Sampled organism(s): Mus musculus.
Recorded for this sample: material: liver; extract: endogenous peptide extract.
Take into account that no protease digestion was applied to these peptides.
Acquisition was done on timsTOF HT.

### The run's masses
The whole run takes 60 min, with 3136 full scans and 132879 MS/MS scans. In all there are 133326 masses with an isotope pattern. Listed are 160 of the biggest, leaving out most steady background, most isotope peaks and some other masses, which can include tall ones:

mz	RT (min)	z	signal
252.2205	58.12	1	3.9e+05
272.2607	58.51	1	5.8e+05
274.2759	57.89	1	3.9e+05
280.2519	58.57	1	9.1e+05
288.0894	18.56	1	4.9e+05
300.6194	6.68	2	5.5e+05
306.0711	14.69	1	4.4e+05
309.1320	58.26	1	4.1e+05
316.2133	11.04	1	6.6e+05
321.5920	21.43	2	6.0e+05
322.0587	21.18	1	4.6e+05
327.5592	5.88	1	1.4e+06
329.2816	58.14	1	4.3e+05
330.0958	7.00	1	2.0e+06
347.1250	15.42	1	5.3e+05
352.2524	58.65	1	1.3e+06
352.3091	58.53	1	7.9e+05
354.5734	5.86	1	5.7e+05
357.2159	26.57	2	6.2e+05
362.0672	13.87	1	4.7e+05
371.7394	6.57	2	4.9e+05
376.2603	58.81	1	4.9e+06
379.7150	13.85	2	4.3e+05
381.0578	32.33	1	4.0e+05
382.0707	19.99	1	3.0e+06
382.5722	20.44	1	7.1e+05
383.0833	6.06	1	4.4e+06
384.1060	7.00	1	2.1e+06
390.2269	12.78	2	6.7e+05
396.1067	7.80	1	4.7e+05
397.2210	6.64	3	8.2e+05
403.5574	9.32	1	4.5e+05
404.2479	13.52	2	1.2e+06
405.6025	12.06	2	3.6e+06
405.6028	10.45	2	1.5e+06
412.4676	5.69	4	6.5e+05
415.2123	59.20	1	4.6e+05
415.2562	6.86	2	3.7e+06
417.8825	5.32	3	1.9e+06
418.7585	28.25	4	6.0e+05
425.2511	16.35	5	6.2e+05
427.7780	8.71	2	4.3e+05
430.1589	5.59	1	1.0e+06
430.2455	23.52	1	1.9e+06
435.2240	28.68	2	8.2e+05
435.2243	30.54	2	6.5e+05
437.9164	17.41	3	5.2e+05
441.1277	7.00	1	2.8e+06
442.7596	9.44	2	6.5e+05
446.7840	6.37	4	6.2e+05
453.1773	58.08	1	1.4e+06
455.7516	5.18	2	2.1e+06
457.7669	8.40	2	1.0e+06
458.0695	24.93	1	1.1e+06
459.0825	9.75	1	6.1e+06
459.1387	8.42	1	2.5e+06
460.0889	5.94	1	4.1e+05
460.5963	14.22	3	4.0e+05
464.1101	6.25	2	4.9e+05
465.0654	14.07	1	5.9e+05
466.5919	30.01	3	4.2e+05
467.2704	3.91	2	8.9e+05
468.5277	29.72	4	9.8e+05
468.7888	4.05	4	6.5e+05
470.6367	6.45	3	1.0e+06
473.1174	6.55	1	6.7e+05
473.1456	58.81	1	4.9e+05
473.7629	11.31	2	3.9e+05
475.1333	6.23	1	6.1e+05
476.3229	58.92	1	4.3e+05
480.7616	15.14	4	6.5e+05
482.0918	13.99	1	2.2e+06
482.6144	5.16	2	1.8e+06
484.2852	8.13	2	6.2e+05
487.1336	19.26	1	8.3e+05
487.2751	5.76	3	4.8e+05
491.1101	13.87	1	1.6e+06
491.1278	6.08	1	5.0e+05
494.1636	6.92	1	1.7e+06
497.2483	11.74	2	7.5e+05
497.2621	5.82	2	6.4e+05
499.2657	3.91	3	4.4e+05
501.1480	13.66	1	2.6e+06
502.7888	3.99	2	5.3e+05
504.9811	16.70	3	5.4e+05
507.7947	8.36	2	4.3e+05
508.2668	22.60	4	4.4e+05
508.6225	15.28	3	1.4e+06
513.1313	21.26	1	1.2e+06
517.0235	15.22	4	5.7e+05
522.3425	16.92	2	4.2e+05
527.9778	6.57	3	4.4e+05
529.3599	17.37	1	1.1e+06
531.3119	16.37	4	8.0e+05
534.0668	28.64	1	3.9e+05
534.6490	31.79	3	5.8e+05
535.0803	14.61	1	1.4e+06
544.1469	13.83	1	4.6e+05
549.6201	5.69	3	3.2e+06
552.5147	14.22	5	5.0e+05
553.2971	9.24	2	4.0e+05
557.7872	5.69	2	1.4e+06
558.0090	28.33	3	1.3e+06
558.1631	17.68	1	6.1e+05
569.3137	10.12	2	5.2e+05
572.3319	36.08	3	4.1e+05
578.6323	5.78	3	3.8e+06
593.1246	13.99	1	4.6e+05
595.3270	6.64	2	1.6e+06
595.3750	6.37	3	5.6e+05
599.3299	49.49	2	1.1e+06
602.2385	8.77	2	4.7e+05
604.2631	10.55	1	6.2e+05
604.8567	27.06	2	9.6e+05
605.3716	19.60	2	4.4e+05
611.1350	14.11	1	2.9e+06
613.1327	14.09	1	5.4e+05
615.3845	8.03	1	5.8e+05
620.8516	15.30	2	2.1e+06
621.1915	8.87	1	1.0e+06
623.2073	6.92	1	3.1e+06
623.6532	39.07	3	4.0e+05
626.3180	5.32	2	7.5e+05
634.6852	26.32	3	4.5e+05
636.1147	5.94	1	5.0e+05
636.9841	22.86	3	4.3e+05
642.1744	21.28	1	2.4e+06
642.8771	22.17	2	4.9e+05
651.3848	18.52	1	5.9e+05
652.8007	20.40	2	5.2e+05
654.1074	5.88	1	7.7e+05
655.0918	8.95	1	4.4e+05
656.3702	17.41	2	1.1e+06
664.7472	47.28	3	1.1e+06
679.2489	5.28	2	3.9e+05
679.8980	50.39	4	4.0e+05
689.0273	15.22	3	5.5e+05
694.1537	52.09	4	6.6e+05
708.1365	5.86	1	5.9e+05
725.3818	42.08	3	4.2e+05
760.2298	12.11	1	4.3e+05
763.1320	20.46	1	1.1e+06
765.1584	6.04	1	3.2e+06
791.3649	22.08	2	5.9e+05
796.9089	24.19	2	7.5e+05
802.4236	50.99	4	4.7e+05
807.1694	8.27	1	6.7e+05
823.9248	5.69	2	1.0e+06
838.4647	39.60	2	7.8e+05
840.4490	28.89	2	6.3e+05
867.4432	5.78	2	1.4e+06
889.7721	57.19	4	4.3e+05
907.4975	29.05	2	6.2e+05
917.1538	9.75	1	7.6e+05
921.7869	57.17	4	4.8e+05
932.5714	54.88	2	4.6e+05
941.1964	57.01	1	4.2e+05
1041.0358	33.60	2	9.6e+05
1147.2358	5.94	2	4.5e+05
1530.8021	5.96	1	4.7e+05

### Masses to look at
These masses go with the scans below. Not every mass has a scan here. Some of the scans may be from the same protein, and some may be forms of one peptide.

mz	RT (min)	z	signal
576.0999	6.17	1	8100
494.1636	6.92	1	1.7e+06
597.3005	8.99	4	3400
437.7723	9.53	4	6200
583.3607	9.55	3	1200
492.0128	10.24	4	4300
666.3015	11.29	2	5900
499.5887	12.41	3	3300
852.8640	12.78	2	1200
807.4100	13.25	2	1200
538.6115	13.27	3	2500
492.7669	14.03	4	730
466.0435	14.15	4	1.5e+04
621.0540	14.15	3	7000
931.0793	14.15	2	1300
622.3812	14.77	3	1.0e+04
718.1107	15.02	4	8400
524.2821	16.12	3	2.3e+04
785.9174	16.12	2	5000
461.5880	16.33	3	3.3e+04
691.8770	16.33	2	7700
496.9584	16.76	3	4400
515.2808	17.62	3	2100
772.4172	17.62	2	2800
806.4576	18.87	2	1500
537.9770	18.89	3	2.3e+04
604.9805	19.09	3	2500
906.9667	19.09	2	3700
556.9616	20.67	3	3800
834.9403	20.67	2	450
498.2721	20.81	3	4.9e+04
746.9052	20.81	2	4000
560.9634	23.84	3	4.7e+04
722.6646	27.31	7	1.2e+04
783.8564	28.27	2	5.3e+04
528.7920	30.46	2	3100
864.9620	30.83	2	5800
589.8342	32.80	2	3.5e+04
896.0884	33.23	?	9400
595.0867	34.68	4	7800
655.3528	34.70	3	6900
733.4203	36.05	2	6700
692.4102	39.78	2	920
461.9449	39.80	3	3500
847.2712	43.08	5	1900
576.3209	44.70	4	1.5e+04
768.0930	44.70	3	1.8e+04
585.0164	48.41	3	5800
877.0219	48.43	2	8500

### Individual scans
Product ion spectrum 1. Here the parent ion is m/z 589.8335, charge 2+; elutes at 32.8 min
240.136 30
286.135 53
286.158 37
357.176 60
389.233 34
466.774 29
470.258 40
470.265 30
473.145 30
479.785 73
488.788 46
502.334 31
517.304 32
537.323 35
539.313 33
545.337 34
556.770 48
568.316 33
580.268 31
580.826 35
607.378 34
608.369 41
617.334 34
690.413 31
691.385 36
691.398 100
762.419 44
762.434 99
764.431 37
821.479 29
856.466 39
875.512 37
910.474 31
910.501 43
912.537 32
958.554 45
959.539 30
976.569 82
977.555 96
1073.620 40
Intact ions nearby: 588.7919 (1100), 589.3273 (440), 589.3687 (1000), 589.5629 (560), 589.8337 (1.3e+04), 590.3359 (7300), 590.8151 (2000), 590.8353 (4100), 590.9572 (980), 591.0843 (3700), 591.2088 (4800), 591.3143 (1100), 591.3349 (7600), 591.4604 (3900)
Ion assignments: b5-H2O (470.265), y8-H2O++ (479.785), y8++ (488.788), y9++ (539.313), precursor-H2O++ (580.826), b6-H2O (617.334), y5 (691.398), y6 (762.434), y7 (875.512), b8 (910.501), y8-H2O (958.554), y8-NH3 (959.539), y8 (976.569)
ID: TTTLAFKFLH
Assignment confidence: 0.99
Close rivals: none close
From: Proteasome subunit beta type-5 (Psmb5, O55234)

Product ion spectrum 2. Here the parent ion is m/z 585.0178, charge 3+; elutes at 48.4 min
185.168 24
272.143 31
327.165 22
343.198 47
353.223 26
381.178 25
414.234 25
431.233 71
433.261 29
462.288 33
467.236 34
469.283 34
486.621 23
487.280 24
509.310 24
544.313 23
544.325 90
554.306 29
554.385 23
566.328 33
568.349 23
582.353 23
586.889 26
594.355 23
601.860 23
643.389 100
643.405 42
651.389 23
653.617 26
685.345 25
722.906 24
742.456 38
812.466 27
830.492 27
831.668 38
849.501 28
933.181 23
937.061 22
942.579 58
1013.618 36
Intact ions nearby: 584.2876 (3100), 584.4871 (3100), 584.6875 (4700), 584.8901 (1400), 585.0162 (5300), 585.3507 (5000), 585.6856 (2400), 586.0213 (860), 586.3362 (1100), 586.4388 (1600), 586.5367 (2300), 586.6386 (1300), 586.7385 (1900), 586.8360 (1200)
Ion assignments: b4 (343.198), b5 (414.234), y4 (431.233), b6-H2O (509.310), y5 (544.325), b7-H2O (566.328), y6 (643.389), y7 (742.456), y8-NH3 (812.466), y9 (942.579), y10 (1013.618)
ID: ATAVALGGVALSVVIAARN
Assignment confidence: 0.90
Close rivals: none close
From: Peptidyl-prolyl cis-trans isomerase FKBP8 (Fkbp8, O35465)

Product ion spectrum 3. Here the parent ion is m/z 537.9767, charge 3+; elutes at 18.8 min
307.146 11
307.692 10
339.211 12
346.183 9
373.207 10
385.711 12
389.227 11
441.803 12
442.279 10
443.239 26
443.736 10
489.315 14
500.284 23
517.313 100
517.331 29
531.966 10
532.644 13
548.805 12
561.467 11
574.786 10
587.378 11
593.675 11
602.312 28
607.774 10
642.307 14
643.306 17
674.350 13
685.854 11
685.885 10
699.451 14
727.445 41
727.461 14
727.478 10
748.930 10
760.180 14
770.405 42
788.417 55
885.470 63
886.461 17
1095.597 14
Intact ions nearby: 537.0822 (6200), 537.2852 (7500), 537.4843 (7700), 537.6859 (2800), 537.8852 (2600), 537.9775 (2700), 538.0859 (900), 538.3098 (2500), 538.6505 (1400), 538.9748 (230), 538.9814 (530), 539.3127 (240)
Ion assignments: b6++ (307.692), y3 (373.207), y7-H2O++ (385.711), y8++ (443.239), b5-NH3 (500.284), b5 (517.313), precursor-H2O+++ (531.966), int PAESKE (642.307), b7 (727.445), b14++ (748.930), y7-H2O (770.405), y7 (788.417), y8 (885.470), y10 (1095.597)
ID: KIFGAPLPAESKEKP
Assignment confidence: 0.90
Close rivals: none close
From: Activator of basal transcription 1 (Abt1, Q9QYL7)

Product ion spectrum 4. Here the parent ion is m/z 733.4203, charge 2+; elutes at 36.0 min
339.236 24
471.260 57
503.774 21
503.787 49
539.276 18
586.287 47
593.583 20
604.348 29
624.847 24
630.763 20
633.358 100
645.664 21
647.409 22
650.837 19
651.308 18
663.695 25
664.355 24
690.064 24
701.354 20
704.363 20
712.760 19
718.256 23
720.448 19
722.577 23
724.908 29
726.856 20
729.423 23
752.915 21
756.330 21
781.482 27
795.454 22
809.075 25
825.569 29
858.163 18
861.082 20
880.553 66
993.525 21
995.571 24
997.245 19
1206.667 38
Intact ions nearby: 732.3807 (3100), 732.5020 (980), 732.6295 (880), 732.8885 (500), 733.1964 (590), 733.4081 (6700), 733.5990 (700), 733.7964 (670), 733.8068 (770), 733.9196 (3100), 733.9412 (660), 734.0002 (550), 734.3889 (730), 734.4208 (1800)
Ion assignments: y4 (471.260), y5 (586.287), y11-NH3++ (624.847), y11++ (633.358), precursor-NH3++ (724.908), b7 (781.482), b8 (880.553), b9 (995.571), b11 (1206.667)
ID: LSPLKLEVDPNIQ
Assignment confidence: 0.90
Close rivals: none close
From: Keratin, type II cytoskeletal 8 (Krt8, P11679) (or a close relative)

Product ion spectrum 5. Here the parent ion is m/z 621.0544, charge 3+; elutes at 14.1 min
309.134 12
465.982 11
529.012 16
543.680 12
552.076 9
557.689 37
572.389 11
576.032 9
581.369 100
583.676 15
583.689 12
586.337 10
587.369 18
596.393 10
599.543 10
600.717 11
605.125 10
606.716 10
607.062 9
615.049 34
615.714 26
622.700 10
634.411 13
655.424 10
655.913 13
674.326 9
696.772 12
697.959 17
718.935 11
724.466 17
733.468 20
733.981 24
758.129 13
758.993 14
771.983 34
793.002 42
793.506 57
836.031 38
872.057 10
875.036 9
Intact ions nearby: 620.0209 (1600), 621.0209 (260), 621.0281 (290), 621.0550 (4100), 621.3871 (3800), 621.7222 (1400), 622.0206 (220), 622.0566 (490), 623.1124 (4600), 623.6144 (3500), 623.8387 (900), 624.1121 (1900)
Ion assignments: precursor-H2O+++ (615.049), y12++ (655.424), b13++ (771.983), y14++ (793.002), y14++ M+1 (793.506), b14++ (836.031)
ID: LYFKLRPKKTPAVKAT
Assignment confidence: 0.90
Close rivals: none close
From: ATP synthase F(0) complex subunit k, mitochondrial (Atp5mk, Q78IK2)

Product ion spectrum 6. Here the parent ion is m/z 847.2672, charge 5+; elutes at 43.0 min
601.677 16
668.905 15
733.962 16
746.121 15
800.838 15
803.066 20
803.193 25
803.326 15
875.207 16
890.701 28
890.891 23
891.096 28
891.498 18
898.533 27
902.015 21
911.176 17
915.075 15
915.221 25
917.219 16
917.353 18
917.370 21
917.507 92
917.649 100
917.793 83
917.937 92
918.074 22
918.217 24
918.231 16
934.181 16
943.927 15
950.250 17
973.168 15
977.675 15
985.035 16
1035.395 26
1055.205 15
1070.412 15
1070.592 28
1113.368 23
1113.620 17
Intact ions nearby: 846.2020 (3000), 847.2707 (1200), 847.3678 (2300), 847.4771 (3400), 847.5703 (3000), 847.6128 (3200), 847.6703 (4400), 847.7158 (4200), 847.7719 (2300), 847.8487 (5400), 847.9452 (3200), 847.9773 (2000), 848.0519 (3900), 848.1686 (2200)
Ion assignments: -
ID: unknown

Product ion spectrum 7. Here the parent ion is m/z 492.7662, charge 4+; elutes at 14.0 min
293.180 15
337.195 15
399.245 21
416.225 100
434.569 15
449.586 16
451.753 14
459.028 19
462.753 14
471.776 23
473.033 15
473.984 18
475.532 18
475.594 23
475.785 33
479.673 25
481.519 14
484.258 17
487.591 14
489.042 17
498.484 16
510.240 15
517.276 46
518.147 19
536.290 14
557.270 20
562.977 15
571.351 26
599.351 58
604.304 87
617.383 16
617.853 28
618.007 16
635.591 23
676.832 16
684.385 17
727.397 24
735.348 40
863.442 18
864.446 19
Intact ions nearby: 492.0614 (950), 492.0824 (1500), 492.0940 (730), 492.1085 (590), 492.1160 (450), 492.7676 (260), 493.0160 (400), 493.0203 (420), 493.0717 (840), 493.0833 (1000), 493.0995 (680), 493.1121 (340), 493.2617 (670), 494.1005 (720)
Ion assignments: y4 (416.225), b8++ (471.776), int SYKM (510.240), y5 (517.276), y10++ (557.270), b5 (599.351), y6 (604.304), y12-NH3++ (676.832), b6 (727.397), y7 (735.348), y8 (863.442), y8 M+1 (864.446)
ID: [Acetyl]-SIRVTQKSYKMSTSGPR
Assignment confidence: 0.99
Close rivals: none close
From: Keratin, type II cytoskeletal 8 (Krt8, P11679) (or a close relative)

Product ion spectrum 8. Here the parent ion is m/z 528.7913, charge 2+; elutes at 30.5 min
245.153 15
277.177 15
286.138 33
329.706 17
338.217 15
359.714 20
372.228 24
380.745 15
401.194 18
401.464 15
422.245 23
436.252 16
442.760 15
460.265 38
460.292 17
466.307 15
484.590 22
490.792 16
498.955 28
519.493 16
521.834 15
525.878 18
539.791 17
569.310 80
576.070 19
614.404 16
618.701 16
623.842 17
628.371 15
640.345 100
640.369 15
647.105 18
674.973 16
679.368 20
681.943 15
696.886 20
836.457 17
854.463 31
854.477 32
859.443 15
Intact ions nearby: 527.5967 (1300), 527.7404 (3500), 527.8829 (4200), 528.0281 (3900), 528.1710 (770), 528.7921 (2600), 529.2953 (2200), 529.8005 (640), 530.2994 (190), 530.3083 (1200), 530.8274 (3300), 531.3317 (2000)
Ion assignments: b3-H2O (286.138), y3 (422.245), int LAFK (460.292), y4 (569.310), y5 (640.345), y7-H2O (836.457), y7 (854.477)
ID: TTTLAFKFQ
Assignment confidence: 0.99
Close rivals: none close
From: Proteasome subunit beta type-8 (Psmb8, P28063)

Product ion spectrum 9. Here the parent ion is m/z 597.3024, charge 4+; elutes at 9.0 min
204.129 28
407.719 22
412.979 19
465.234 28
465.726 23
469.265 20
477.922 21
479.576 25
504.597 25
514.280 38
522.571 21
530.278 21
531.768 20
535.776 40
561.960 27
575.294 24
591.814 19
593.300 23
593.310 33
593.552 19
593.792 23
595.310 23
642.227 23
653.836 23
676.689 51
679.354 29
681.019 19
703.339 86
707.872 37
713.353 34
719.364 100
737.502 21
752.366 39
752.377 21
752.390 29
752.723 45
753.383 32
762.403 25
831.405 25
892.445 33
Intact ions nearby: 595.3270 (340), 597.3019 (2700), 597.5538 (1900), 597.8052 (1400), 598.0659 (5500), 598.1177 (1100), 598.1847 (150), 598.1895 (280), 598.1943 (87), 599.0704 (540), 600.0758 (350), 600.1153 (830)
Ion assignments: y14+++ (514.280), b15+++ (561.960), y16+++ (595.310), b12++ (679.354), y6 (703.339), y19+++ (719.364), y20+++ (752.390), y20+++ M+1 (752.723), y14-NH3++ (762.403), y7 (831.405), y16++ (892.445)
ID: MVEKDQDGGRKLTPQGQRDLD
Assignment confidence: 0.90
Close rivals: none close
From: Small ribosomal subunit protein eS19 (Rps19, Q9CZX8)

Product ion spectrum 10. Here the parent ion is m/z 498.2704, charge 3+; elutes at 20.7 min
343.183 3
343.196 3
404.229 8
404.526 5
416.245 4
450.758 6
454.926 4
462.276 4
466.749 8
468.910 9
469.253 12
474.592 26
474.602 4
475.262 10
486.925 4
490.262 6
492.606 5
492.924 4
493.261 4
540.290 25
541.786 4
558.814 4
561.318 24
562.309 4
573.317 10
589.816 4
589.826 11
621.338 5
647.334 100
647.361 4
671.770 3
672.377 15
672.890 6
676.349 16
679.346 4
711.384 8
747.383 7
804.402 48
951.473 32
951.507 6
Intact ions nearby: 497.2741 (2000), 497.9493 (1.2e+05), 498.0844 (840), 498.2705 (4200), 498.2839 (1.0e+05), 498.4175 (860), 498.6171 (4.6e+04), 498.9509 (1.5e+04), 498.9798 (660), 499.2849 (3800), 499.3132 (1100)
Ion assignments: int KDV (343.196), int KFGA (404.229), b9++ (466.749), y13+++ (474.592), b10-H2O++ (493.261), y10++ (540.290), y5 (561.318), y11++ (589.826), y12++ (647.334), b13++ (672.377), y6 (676.349), y13++ (711.384), y7 (747.383), y8 (804.402), y9 (951.473)
ID: AKDVKFGADARALM
Assignment confidence: 0.99
Close rivals: none close
From: 60 kDa heat shock protein, mitochondrial (Hspd1, P63038)

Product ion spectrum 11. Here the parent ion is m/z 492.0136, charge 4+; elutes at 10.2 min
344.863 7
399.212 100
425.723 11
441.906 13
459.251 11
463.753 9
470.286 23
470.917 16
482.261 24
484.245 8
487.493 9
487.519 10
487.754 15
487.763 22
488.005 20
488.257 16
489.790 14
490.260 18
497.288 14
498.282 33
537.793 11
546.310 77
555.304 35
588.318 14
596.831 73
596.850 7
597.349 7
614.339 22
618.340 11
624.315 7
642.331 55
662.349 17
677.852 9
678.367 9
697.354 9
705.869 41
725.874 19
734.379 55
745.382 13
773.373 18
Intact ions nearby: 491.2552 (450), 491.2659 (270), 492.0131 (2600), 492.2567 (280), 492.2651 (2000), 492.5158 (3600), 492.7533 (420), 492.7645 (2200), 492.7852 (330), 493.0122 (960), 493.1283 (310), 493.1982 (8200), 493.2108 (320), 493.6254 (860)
Ion assignments: b5 (399.212), y7++ (425.723), y11+++ (441.906), a6 (470.286), y12+++ (470.917), y8++ (482.261), precursor-NH3++++ (487.754), precursor-NH3++++ M+1 (488.005), precursor-NH3++++ M+2 (488.257), b6 (498.282), y9-NH3++ (537.793), y9++ (546.310), b7 (555.304), y10-NH3++ (588.318), y10++ (596.831), a8 (614.339), b8-H2O (624.315), b8 (642.331), y11++ (662.349), y12-NH3++ (697.354), y12++ (705.869), y13-NH3++ (725.874), y13++ (734.379), a9 (745.382), b9 (773.373)
ID: RGGAGVGSMTKIYGGRQRN
Assignment confidence: 0.90
Close rivals: none close
From: Small ribosomal subunit protein eS19 (Rps19, Q9CZX8)

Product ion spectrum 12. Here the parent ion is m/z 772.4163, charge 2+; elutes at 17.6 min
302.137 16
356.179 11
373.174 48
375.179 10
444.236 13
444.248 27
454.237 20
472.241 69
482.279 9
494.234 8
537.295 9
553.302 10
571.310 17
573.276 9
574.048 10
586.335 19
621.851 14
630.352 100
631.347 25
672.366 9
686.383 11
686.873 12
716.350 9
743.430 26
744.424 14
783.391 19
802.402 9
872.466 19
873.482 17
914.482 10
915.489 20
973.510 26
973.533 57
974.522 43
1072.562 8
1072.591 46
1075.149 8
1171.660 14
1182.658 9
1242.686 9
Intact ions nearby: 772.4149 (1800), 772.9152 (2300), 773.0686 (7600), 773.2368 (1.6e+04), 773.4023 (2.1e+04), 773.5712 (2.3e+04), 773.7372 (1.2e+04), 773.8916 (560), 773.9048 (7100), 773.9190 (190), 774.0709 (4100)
Ion assignments: b3 (302.137), b4 (373.174), a5 (444.248), b5-H2O (454.237), b5 (472.241), b6-H2O (553.302), b6 (571.310), y10++ (586.335), y11++ (621.851), y5 (630.352), b7 (672.366), y12++ (686.383), y6 (743.430), b8-H2O (783.391), y7 (872.466), b9 (914.482), y8 (973.510), y9 (1072.591), y10 (1171.660), y11 (1242.686)
ID: TAEAVVTEIPKEEK
Assignment confidence: 0.99
Close rivals: none close
From: 60 kDa heat shock protein, mitochondrial (Hspd1, P63038)

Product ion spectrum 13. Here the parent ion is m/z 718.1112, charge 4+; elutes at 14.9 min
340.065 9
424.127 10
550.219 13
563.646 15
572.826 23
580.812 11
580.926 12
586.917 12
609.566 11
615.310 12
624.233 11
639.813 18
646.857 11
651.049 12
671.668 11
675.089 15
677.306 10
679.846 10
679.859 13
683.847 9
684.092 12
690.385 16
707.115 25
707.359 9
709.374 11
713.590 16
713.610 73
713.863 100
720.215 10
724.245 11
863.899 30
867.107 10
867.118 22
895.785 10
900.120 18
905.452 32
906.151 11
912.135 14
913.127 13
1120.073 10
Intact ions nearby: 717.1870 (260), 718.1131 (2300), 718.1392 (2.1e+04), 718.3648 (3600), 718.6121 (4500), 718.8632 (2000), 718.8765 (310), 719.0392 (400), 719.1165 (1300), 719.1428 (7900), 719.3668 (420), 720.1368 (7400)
Ion assignments: b5 (550.219), precursor-H2O++++ (713.610), precursor-NH3++++ (713.863), b15++ (863.899), b22+++ (867.107), b23+++ (905.452)
ID: FATDDRREGMTAFVEKRKANFKDH
Assignment confidence: 0.40
Close rivals: EIFDDDDFYHQLLRELIERKTSS (confidence 0.05); other (confidence 0.55)
The evidence is split between these peptides.
From: Enoyl-CoA hydratase, mitochondrial (Echs1, Q8BH95), if the peptide is right

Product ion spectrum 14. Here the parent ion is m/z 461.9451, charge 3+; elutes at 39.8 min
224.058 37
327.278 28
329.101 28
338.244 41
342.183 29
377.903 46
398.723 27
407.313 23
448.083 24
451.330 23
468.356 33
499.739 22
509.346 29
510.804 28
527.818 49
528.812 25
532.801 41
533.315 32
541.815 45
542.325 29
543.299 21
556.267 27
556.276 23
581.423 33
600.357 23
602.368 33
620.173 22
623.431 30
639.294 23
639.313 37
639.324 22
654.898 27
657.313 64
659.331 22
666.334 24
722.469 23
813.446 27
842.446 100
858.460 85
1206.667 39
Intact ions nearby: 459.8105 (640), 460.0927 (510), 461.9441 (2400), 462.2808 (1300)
Ion assignments: y11-NH3++ (528.812), b11-H2O++ (532.801), b11++ (541.815), b6 (556.267), b7-H2O (639.294), b13++ (654.898), b7 (657.313)
ID: GPRGMGTALKLLLG
Assignment confidence: 0.90
Close rivals: none close
From: Prohibitin-2 (Phb2, O35129)

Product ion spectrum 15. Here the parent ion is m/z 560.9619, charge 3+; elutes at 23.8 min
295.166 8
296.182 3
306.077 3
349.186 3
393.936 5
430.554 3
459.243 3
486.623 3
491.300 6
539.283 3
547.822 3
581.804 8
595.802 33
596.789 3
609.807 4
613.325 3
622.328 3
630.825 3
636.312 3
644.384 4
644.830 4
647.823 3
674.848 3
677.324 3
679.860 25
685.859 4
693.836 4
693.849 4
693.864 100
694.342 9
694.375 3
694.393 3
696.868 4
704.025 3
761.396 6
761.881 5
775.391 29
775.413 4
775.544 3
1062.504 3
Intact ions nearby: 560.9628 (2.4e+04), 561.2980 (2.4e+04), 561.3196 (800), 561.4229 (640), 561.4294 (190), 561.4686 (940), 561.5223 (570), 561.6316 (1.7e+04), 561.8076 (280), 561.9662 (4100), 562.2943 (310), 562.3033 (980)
Ion assignments: y2 (295.166), b12++ (595.802), b14++ (693.864), b15++ (775.391)
ID: KGNYSERVGAGAPVYL
Assignment confidence: 0.60
Close rivals: other (confidence 0.40)

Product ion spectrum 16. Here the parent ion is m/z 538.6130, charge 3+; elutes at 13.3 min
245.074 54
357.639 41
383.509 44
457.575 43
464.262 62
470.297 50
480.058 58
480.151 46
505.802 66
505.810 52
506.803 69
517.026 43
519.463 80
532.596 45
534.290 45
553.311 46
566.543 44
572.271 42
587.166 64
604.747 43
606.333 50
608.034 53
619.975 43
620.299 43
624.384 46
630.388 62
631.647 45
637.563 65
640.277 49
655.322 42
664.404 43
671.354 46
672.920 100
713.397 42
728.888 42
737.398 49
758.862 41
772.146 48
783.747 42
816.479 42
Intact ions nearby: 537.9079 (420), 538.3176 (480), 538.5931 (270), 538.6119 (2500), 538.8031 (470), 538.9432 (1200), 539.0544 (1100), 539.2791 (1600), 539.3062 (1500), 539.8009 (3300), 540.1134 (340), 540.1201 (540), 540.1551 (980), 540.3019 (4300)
Ion assignments: y9++ (505.802), precursor-H2O+++ (532.596), y5 (630.388), y12++ (671.354), y7 (816.479)
ID: ASNSEDPPSVVEVRK
Assignment confidence: 0.90
Close rivals: none close
From: Dipeptidyl peptidase 2 (Dpp7, Q9ET22)

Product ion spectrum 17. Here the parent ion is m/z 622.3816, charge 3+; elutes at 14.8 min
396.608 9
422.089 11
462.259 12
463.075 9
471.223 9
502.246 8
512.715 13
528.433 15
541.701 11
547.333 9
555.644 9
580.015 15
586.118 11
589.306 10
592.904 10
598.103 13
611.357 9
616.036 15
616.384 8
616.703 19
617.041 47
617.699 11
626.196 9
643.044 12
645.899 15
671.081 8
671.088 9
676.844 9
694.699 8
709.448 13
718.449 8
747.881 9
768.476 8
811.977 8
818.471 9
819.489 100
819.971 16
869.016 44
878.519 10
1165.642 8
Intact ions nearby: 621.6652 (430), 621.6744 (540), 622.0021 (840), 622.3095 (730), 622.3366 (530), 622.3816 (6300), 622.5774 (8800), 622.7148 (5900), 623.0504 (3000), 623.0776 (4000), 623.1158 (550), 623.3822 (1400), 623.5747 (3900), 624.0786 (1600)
Ion assignments: precursor-H2O+++ (616.384), precursor-NH3+++ (616.703), y13++ (709.448), y15++ (819.489), y16++ (869.016)
ID: KVGYKLHGRTLRPALVG
Assignment confidence: 0.60
Close rivals: other (confidence 0.40)
From: GrpE protein homolog 1, mitochondrial (Grpel1, Q99LP6), if the peptide is right

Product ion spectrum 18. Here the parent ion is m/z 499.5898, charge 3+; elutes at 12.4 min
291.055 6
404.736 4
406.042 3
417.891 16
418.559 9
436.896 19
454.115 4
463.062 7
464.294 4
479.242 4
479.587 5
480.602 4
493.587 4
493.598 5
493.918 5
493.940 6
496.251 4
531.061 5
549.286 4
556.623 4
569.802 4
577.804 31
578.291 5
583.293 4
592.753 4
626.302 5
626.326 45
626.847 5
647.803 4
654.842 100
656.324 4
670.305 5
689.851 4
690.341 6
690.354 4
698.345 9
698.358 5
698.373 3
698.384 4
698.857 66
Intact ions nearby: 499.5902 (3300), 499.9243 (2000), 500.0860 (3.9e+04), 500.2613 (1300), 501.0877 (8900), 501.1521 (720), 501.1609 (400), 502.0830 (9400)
Ion assignments: y12+++ (417.891), y13+++ (436.896), precursor-H2O+++ (493.587), precursor-NH3+++ (493.918), y4 (496.251), y10++ (549.286), y11++ (577.804), y5 (583.293), y12++ (626.326), y13++ (654.842), y6 (670.305), y14-NH3++ (689.851), y14-NH3++ M+1 (690.354), y14++ (698.358)
ID: TSGPGARISSSSFSR
Assignment confidence: 0.99
Close rivals: none close
From: Keratin, type II cytoskeletal 8 (Krt8, P11679) (or a close relative)

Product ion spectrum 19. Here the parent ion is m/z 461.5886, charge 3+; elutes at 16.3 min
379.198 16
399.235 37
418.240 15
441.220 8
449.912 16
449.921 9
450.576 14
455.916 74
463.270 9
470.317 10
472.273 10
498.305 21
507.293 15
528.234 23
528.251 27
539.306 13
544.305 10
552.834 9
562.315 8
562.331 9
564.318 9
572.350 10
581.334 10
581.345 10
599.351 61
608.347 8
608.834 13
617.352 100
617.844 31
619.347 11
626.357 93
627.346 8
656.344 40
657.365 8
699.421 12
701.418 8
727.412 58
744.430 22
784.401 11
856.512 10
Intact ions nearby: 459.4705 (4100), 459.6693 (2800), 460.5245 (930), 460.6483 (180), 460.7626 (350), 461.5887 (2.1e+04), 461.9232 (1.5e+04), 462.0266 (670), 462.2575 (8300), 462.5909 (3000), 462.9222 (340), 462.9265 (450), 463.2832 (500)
Ion assignments: int KSY (379.198), b3 (399.235), y3 (441.220), precursor-NH3+++ (455.916), b4 (498.305), int KSYK (507.293), y4 (528.251), b9-H2O++ (544.305), b5-H2O (581.345), b5 (599.351), b10-H2O++ (608.347), b10-NH3++ (608.834), b10++ (617.352), y5 (656.344), b6 (727.412), y6 (784.401)
ID: [Acetyl]-SIRVTQKSYKM
Assignment confidence: 0.99
Close rivals: none close
From: Keratin, type II cytoskeletal 8 (Krt8, P11679) (or a close relative)

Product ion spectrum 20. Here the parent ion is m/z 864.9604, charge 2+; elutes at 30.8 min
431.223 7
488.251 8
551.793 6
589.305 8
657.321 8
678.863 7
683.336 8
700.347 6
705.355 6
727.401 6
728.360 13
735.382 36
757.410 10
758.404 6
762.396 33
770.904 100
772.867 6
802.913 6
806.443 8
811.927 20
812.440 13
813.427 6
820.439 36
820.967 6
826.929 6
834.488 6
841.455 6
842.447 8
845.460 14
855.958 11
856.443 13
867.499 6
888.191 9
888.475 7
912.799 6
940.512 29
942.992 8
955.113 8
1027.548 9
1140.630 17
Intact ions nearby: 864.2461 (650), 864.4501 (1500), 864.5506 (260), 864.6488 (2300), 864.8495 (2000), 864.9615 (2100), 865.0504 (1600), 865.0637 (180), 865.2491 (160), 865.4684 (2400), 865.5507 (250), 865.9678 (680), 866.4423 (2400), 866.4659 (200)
Ion assignments: b4 (431.223), y5 (488.251), y6 (589.305), b6 (657.321), b7 (728.360), b14++ (735.382), b15-NH3++ (762.396), b15++ (770.904), b16-NH3++ (811.927), b16++ (820.439), b8 (841.455), precursor-H2O++ (855.958), precursor-NH3++ (856.443), y9 (888.475), b9 (940.512), b10 (1027.548), b11 (1140.630)
ID: KSSQPEALVSLTNNAVA
Assignment confidence: 0.99
Close rivals: none close
From: Short/branched chain specific acyl-CoA dehydrogenase, mitochondrial (Acadsb, Q9DBL1)

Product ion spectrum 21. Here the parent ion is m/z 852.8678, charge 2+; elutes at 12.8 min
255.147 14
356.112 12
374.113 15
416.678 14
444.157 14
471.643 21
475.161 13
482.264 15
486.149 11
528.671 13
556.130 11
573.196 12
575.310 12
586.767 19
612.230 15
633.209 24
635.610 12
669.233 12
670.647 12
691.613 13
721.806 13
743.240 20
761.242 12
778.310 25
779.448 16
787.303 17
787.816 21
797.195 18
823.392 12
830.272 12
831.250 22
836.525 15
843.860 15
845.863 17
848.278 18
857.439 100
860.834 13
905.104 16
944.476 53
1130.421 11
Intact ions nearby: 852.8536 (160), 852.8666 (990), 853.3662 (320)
Ion assignments: b3-H2O (356.112), b3 (374.113), y5 (575.310), b6-H2O (743.240), b6 (761.242), b14-H2O++ (778.310), b14++ (787.303), b7-H2O (830.272), precursor-H2O++ (843.860), b7 (848.278), y8 (857.439), y9 (944.476), b10 (1130.421)
ID: EEDEEESPGQAKDEL
Assignment confidence: 0.90
Close rivals: none close
From: Calreticulin (Calr, P14211)

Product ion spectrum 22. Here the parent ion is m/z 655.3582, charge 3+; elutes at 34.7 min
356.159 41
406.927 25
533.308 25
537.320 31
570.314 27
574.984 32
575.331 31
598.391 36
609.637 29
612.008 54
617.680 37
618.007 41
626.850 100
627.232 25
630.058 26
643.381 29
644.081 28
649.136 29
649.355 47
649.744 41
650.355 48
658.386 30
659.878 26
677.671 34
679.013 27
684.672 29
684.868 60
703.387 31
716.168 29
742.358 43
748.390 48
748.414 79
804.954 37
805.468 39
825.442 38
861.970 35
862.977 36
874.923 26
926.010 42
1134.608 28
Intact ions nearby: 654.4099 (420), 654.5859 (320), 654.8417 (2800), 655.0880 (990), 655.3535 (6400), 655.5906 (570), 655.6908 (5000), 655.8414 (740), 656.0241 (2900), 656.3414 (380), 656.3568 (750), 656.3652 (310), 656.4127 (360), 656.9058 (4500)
Ion assignments: b3 (356.159), y12++ (570.314), y17+++ (574.984), y13++ (626.850), precursor-H2O+++ (649.355), y8 (742.358), y15++ (748.414), y16++ (804.954), b7 (825.442), y17++ (861.970), y18++ (926.010)
ID: [Acetyl]-AQNLKDLAGRLPAGPRGMG
Assignment confidence: 0.90
Close rivals: none close
From: Prohibitin-2 (Phb2, O35129)

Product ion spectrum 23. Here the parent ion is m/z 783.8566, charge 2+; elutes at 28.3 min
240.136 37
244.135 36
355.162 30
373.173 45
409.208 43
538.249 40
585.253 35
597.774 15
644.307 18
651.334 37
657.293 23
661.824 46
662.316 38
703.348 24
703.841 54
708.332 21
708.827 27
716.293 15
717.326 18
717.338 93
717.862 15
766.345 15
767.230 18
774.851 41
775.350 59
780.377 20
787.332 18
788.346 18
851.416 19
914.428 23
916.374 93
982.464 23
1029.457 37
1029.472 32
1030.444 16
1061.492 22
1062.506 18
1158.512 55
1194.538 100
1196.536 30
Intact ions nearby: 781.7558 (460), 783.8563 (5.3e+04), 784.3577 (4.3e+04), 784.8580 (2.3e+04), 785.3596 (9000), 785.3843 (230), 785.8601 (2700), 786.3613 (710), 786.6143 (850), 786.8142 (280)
Ion assignments: -
ID: no peptide assigned

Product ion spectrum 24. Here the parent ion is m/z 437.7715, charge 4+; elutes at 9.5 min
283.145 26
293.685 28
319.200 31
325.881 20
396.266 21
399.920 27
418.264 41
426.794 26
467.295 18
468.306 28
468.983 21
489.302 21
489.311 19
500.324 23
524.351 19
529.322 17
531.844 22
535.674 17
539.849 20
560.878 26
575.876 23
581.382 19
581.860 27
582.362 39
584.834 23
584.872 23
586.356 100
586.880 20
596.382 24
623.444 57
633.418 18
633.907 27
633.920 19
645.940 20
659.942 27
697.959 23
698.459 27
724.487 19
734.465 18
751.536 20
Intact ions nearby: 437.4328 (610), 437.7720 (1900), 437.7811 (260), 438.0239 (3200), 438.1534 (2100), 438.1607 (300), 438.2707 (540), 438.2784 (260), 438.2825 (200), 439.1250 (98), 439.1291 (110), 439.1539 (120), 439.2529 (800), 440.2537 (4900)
Ion assignments: a2 (283.145), y6++ (293.685), y3 (319.200), y4 (418.264), b7++ (467.295), y5 (489.302), b9++ (581.860), y6 (586.356)
ID: YFKLRPKKTPAVKAT
Assignment confidence: 0.90
Close rivals: none close
From: ATP synthase F(0) complex subunit k, mitochondrial (Atp5mk, Q78IK2)

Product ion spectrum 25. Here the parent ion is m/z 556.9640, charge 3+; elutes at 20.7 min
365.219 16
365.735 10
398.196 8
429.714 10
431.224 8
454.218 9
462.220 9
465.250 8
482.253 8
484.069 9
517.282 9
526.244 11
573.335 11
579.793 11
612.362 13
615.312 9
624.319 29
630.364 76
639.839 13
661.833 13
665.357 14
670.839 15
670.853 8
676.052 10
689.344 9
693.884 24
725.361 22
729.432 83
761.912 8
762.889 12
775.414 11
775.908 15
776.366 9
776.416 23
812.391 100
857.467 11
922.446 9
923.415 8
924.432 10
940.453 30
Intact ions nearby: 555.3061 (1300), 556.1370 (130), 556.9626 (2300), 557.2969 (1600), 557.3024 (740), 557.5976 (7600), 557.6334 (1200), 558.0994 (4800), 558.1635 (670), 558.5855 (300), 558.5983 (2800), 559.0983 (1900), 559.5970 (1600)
Ion assignments: b7++ (365.219), y8-NH3++ (462.220), b5 (573.335), b6-H2O (612.362), y5 (624.319), b6 (630.364), y12-H2O++ (661.833), y12++ (670.839), b13++ (693.884), y6 (725.361), b7 (729.432), b14++ (775.414), y7 (812.391), y8-H2O (922.446), y8-NH3 (923.415), y8 (940.453)
ID: KSLPFGVQSTQRGYT
Assignment confidence: 0.99
Close rivals: none close
From: Dipeptidyl peptidase 2 (Dpp7, Q9ET22)

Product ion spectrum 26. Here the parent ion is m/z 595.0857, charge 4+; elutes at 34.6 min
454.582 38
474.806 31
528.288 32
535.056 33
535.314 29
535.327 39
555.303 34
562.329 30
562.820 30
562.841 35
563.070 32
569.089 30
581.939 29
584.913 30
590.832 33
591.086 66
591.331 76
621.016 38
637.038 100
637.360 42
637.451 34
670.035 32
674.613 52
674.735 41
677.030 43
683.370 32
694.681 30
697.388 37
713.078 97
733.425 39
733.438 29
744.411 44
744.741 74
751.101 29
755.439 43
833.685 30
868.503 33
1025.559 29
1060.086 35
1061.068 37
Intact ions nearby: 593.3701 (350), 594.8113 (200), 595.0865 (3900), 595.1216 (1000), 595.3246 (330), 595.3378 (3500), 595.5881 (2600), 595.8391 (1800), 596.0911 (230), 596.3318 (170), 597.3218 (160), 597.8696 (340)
Ion assignments: b10++ (555.303), precursor-NH3++++ (590.832), precursor-NH3++++ M+1 (591.086), y19+++ (637.038), y20+++ (674.735), b22+++ (744.411), b22+++ M+1 (744.741), y22+++ (755.439), y21-NH3++ (1060.086)
ID: [Acetyl]-AQNLKDLAGRLPAGPRGMGTALK
Assignment confidence: 0.45
Close rivals: other (confidence 0.55)
From: Prohibitin-2 (Phb2, O35129), if the peptide is right

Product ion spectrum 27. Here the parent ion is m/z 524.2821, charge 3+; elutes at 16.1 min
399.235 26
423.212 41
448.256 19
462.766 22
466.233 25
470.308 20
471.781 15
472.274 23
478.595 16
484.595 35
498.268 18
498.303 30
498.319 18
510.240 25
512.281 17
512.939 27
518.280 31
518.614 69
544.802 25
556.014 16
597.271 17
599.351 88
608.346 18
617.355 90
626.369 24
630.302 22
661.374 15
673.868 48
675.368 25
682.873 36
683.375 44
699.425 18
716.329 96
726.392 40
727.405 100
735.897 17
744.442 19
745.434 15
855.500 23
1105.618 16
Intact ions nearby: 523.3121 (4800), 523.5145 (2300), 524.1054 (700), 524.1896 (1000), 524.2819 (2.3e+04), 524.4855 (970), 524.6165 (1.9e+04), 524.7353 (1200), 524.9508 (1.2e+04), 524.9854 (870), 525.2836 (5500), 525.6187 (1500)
Compared with scan 19, the neutral mass is about 188.08 Da heavier. The peaks in common include that scan's b3, b4, b5, b6 and b10++. Moved by the same mass: that scan's y4 to 716.329 (y6 here).
Ion assignments: b3 (399.235), b8-H2O++ (462.766), y4 (466.233), a4 (470.308), b8++ (471.781), b4 (498.303), int SYKM (510.240), precursor-H2O+++ (518.280), precursor-NH3+++ (518.614), b5 (599.351), b10-H2O++ (608.346), b10++ (617.355), b11-H2O++ (673.868), b11++ (682.873), b11++ M+1 (683.375), y6 (716.329), b12++ (726.392), b6 (727.405), b7 (855.500), b9 (1105.618)
ID: [Acetyl]-SIRVTQKSYKMST
Assignment confidence: 0.99
Close rivals: none close
From: Keratin, type II cytoskeletal 8 (Krt8, P11679) (or a close relative)

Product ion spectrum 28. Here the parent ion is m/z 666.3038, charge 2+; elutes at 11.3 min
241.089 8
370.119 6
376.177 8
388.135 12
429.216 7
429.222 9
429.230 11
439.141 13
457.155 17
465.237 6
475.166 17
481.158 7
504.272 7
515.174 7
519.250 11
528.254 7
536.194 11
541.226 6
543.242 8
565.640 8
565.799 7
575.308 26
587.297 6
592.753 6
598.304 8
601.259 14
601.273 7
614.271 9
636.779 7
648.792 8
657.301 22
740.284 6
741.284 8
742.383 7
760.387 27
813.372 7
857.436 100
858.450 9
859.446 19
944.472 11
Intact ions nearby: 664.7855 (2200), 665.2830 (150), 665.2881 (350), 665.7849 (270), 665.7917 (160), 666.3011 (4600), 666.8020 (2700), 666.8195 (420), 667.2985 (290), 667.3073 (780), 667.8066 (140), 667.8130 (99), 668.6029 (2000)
Relative to scan 21, this peptide measures about 373.13 Da lighter. Recurring here: that scan's y5, y8 and y9.
Ion assignments: b3-H2O (370.119), y3 (376.177), b3 (388.135), y8++ (429.222), b4-H2O (457.155), b4 (475.166), y4 (504.272), y10-H2O++ (528.254), y5 (575.308), precursor-H2O++ (657.301), b7-NH3 (740.284), y7-H2O (742.383), y7 (760.387), y8 (857.436), y9 (944.472)
ID: EEESPGQAKDEL
Assignment confidence: 0.99
Close rivals: none close
From: Calreticulin (Calr, P14211)

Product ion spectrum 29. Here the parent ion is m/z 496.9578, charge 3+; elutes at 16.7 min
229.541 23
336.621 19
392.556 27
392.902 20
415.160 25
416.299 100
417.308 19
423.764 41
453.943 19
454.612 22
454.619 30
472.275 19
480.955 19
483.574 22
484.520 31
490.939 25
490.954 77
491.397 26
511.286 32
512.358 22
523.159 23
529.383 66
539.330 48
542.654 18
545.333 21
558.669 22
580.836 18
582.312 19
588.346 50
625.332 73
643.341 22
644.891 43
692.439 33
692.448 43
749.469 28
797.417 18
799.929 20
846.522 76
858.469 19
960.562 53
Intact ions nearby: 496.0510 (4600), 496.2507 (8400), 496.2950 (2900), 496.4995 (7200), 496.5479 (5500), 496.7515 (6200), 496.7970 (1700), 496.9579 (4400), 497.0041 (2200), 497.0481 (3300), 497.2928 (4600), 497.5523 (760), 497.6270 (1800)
Ion assignments: y3 (416.299), y7++ (423.764), y12+++ (453.943), y8-NH3++ (472.275), precursor-H2O+++ (490.954), b5-H2O (511.286), y4-NH3 (512.358), y4 (529.383), y10++ (588.346), b6-H2O (625.332), b6 (643.341), y11++ (644.891), y5 (692.448), y6 (749.469), b8 (797.417), y7 (846.522), y8 (960.562)
ID: EALSKNPGYIKLR
Assignment confidence: 0.99
Close rivals: none close
From: Prohibitin-2 (Phb2, O35129)

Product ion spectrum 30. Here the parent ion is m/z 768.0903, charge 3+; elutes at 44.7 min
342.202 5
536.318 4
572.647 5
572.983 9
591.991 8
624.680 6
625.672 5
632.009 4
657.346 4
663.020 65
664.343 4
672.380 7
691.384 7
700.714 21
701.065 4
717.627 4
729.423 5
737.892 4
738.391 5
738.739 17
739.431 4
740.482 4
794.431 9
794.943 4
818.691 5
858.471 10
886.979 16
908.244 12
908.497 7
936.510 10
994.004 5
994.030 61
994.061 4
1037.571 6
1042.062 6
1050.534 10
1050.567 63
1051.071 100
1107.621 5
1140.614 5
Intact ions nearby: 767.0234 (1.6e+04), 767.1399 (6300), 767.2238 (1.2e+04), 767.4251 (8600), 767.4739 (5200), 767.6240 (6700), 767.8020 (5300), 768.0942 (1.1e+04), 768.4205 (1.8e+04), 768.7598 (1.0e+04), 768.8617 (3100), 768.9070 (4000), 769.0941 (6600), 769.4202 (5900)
Ion assignments: int DLL (342.202), b13++ (672.380), b14++ (737.892), b14++ M+1 (738.391), b15++ (794.431), b16++ (858.471), b17++ (886.979), b18++ (936.510), b19++ (994.030), b20-NH3++ (1042.062), b20++ (1050.567), b20++ M+1 (1051.071), y21-NH3++ (1107.621)
ID: AKDVKFGADARALMLQGVDLLA
Assignment confidence: 0.90
Close rivals: none close
From: 60 kDa heat shock protein, mitochondrial (Hspd1, P63038)

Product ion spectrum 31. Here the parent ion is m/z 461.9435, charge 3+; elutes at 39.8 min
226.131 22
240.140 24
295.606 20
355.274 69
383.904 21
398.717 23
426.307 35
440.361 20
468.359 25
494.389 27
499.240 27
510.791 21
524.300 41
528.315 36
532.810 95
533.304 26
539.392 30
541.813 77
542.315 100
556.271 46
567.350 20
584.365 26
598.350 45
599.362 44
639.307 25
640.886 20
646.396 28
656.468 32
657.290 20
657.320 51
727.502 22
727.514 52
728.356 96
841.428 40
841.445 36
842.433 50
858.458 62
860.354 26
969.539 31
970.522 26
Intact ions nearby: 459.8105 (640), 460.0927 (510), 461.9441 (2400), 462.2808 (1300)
Same precursor as scan 14 and at about the same time. Shared peaks include that scan's b6, b7 and b11++.
Ion assignments: int LKL (355.274), int ALKL (426.307), int LKLL (468.359), b5 (499.240), y11-H2O++ (528.315), b11-H2O++ (532.810), b11-NH3++ (533.304), b11++ (541.813), b11++ M+1 (542.315), b6 (556.271), b12++ (598.350), b7-H2O (639.307), b13-NH3++ (646.396), y6 (656.468), b7 (657.320), y7 (727.514), b8 (728.356), b9 (841.428), b10 (969.539)
ID: GPRGMGTALKLLLG
Assignment confidence: 0.99
Close rivals: none close
From: Prohibitin-2 (Phb2, O35129)

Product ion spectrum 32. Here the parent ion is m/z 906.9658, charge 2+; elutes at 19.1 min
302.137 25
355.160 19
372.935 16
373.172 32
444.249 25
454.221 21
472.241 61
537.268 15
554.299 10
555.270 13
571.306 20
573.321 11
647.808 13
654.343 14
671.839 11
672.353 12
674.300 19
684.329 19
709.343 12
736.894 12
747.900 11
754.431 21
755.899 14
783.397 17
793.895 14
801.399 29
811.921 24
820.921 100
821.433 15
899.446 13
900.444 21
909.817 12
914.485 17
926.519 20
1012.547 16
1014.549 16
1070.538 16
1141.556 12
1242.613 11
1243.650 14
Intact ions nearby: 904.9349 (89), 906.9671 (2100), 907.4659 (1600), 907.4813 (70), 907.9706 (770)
Relative to scan 12, the neutral mass is about 269.10 Da heavier. Recurring here: that scan's b3, b4, b5, b6, b7 and b9. Moved by the same mass: scan 12's y5 to 899.446 (y8 here), y6 to 1012.547 (y9 here), y7 to 1141.556 (y10 here), y8 to 1242.613 (y11 here).
Ion assignments: b3 (302.137), b4-H2O (355.160), b4 (373.172), b5-H2O (454.221), b5 (472.241), b6 (571.306), b7-H2O (654.343), b7 (672.353), y6 (674.300), y14-NH3++ (747.900), b8-H2O (783.397), b8 (801.399), b15-H2O++ (811.921), b15++ (820.921), y8 (899.446), b9 (914.485), y9 (1012.547), y10 (1141.556), y11 (1242.613)
ID: TAEAVVTEIPKEEKDPG
Assignment confidence: 0.99
Close rivals: none close
From: 60 kDa heat shock protein, mitochondrial (Hspd1, P63038)

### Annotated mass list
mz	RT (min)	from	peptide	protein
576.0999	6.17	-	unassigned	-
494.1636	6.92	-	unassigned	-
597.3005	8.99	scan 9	MVEKDQDGGRKLTPQGQRDLD	Rps19
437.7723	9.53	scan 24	YFKLRPKKTPAVKAT	Atp5mk
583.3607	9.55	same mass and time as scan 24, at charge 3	YFKLRPKKTPAVKAT	Atp5mk
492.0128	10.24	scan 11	RGGAGVGSMTKIYGGRQRN	Rps19
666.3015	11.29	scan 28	EEESPGQAKDEL	Calr
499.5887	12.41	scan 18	TSGPGARISSSSFSR	Krt8 (or a close relative)
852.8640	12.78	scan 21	EEDEEESPGQAKDEL	Calr
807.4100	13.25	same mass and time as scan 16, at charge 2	ASNSEDPPSVVEVRK	Dpp7
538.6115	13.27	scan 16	ASNSEDPPSVVEVRK	Dpp7
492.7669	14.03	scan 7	[Acetyl]-SIRVTQKSYKMSTSGPR	Krt8 (or a close relative)
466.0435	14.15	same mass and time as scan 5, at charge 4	LYFKLRPKKTPAVKAT	Atp5mk
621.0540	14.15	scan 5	LYFKLRPKKTPAVKAT	Atp5mk
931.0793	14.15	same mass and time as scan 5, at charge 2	LYFKLRPKKTPAVKAT	Atp5mk
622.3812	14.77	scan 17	KVGYKLHGRTLRPALVG (uncertain)	Grpel1, if the peptide is right
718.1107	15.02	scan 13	FATDDRREGMTAFVEKRKANFKDH (only a guess)	Echs1, if the peptide is right
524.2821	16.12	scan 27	[Acetyl]-SIRVTQKSYKMST	Krt8 (or a close relative)
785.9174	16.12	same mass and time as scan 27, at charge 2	[Acetyl]-SIRVTQKSYKMST	Krt8 (or a close relative)
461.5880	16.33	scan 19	[Acetyl]-SIRVTQKSYKM	Krt8 (or a close relative)
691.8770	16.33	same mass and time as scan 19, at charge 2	[Acetyl]-SIRVTQKSYKM	Krt8 (or a close relative)
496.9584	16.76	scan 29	EALSKNPGYIKLR	Phb2
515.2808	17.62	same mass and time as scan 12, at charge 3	TAEAVVTEIPKEEK	Hspd1
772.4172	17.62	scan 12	TAEAVVTEIPKEEK	Hspd1
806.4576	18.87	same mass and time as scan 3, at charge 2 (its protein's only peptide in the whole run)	KIFGAPLPAESKEKP	Abt1 (rests on one peptide)
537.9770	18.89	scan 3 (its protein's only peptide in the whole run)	KIFGAPLPAESKEKP	Abt1 (rests on one peptide)
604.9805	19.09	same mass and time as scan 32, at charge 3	TAEAVVTEIPKEEKDPG	Hspd1
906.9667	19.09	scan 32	TAEAVVTEIPKEEKDPG	Hspd1
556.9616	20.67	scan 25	KSLPFGVQSTQRGYT	Dpp7
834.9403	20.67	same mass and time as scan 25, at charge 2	KSLPFGVQSTQRGYT	Dpp7
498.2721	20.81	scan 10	AKDVKFGADARALM	Hspd1
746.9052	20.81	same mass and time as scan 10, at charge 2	AKDVKFGADARALM	Hspd1
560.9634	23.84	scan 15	KGNYSERVGAGAPVYL (uncertain)	-
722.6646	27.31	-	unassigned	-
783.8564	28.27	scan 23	unassigned	-
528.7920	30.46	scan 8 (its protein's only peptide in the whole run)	TTTLAFKFQ	Psmb8 (rests on one peptide)
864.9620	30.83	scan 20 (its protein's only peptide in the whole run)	KSSQPEALVSLTNNAVA	Acadsb (rests on one peptide)
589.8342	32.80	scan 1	TTTLAFKFLH	Psmb5
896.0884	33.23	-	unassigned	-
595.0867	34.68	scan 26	[Acetyl]-AQNLKDLAGRLPAGPRGMGTALK (only a guess)	Phb2, if the peptide is right
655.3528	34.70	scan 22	[Acetyl]-AQNLKDLAGRLPAGPRGMG	Phb2
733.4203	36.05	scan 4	LSPLKLEVDPNIQ	Krt8 (or a close relative)
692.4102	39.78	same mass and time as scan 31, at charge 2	GPRGMGTALKLLLG	Phb2
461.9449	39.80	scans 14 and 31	GPRGMGTALKLLLG	Phb2
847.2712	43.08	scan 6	unassigned	-
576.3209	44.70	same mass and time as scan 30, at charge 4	AKDVKFGADARALMLQGVDLLA	Hspd1
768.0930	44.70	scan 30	AKDVKFGADARALMLQGVDLLA	Hspd1
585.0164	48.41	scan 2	ATAVALGGVALSVVIAARN	Fkbp8
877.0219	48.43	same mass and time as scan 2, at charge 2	ATAVALGGVALSVVIAARN	Fkbp8

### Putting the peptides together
- Scans 4, 7, 18, 19 and 27: 5 peptides of Keratin, type II cytoskeletal 8 (Krt8, P11679). These scans cover residues 2-18, 26-40 and 79-91 of its 490 residues.
- Scans 5 and 24: 2 peptides of ATP synthase F(0) complex subunit k, mitochondrial (Atp5mk, Q78IK2). These scans cover residues 43-58 of its 58 residues.
- Scans 9 and 11: 2 peptides of Small ribosomal subunit protein eS19 (Rps19, Q9CZX8). These scans cover residues 67-85 and 112-132 of its 145 residues.
- Scans 10, 12, 30 and 32: 4 peptides of 60 kDa heat shock protein, mitochondrial (Hspd1, P63038). These scans cover residues 27-48 and 541-557 of its 573 residues.
- Scans 14, 22, 29 and 31: 3 peptides of Prohibitin-2 (Phb2, O35129). These scans cover residues 2-28 and 240-252 of its 299 residues. Scan 26 may belong here too.
- Scans 16 and 25: 2 peptides of Dipeptidyl peptidase 2 (Dpp7, Q9ET22). These scans cover residues 122-136 and 459-473 of its 506 residues.
- Scans 21 and 28: 2 peptides of Calreticulin (Calr, P14211). These scans cover residues 402-416 of its 416 residues.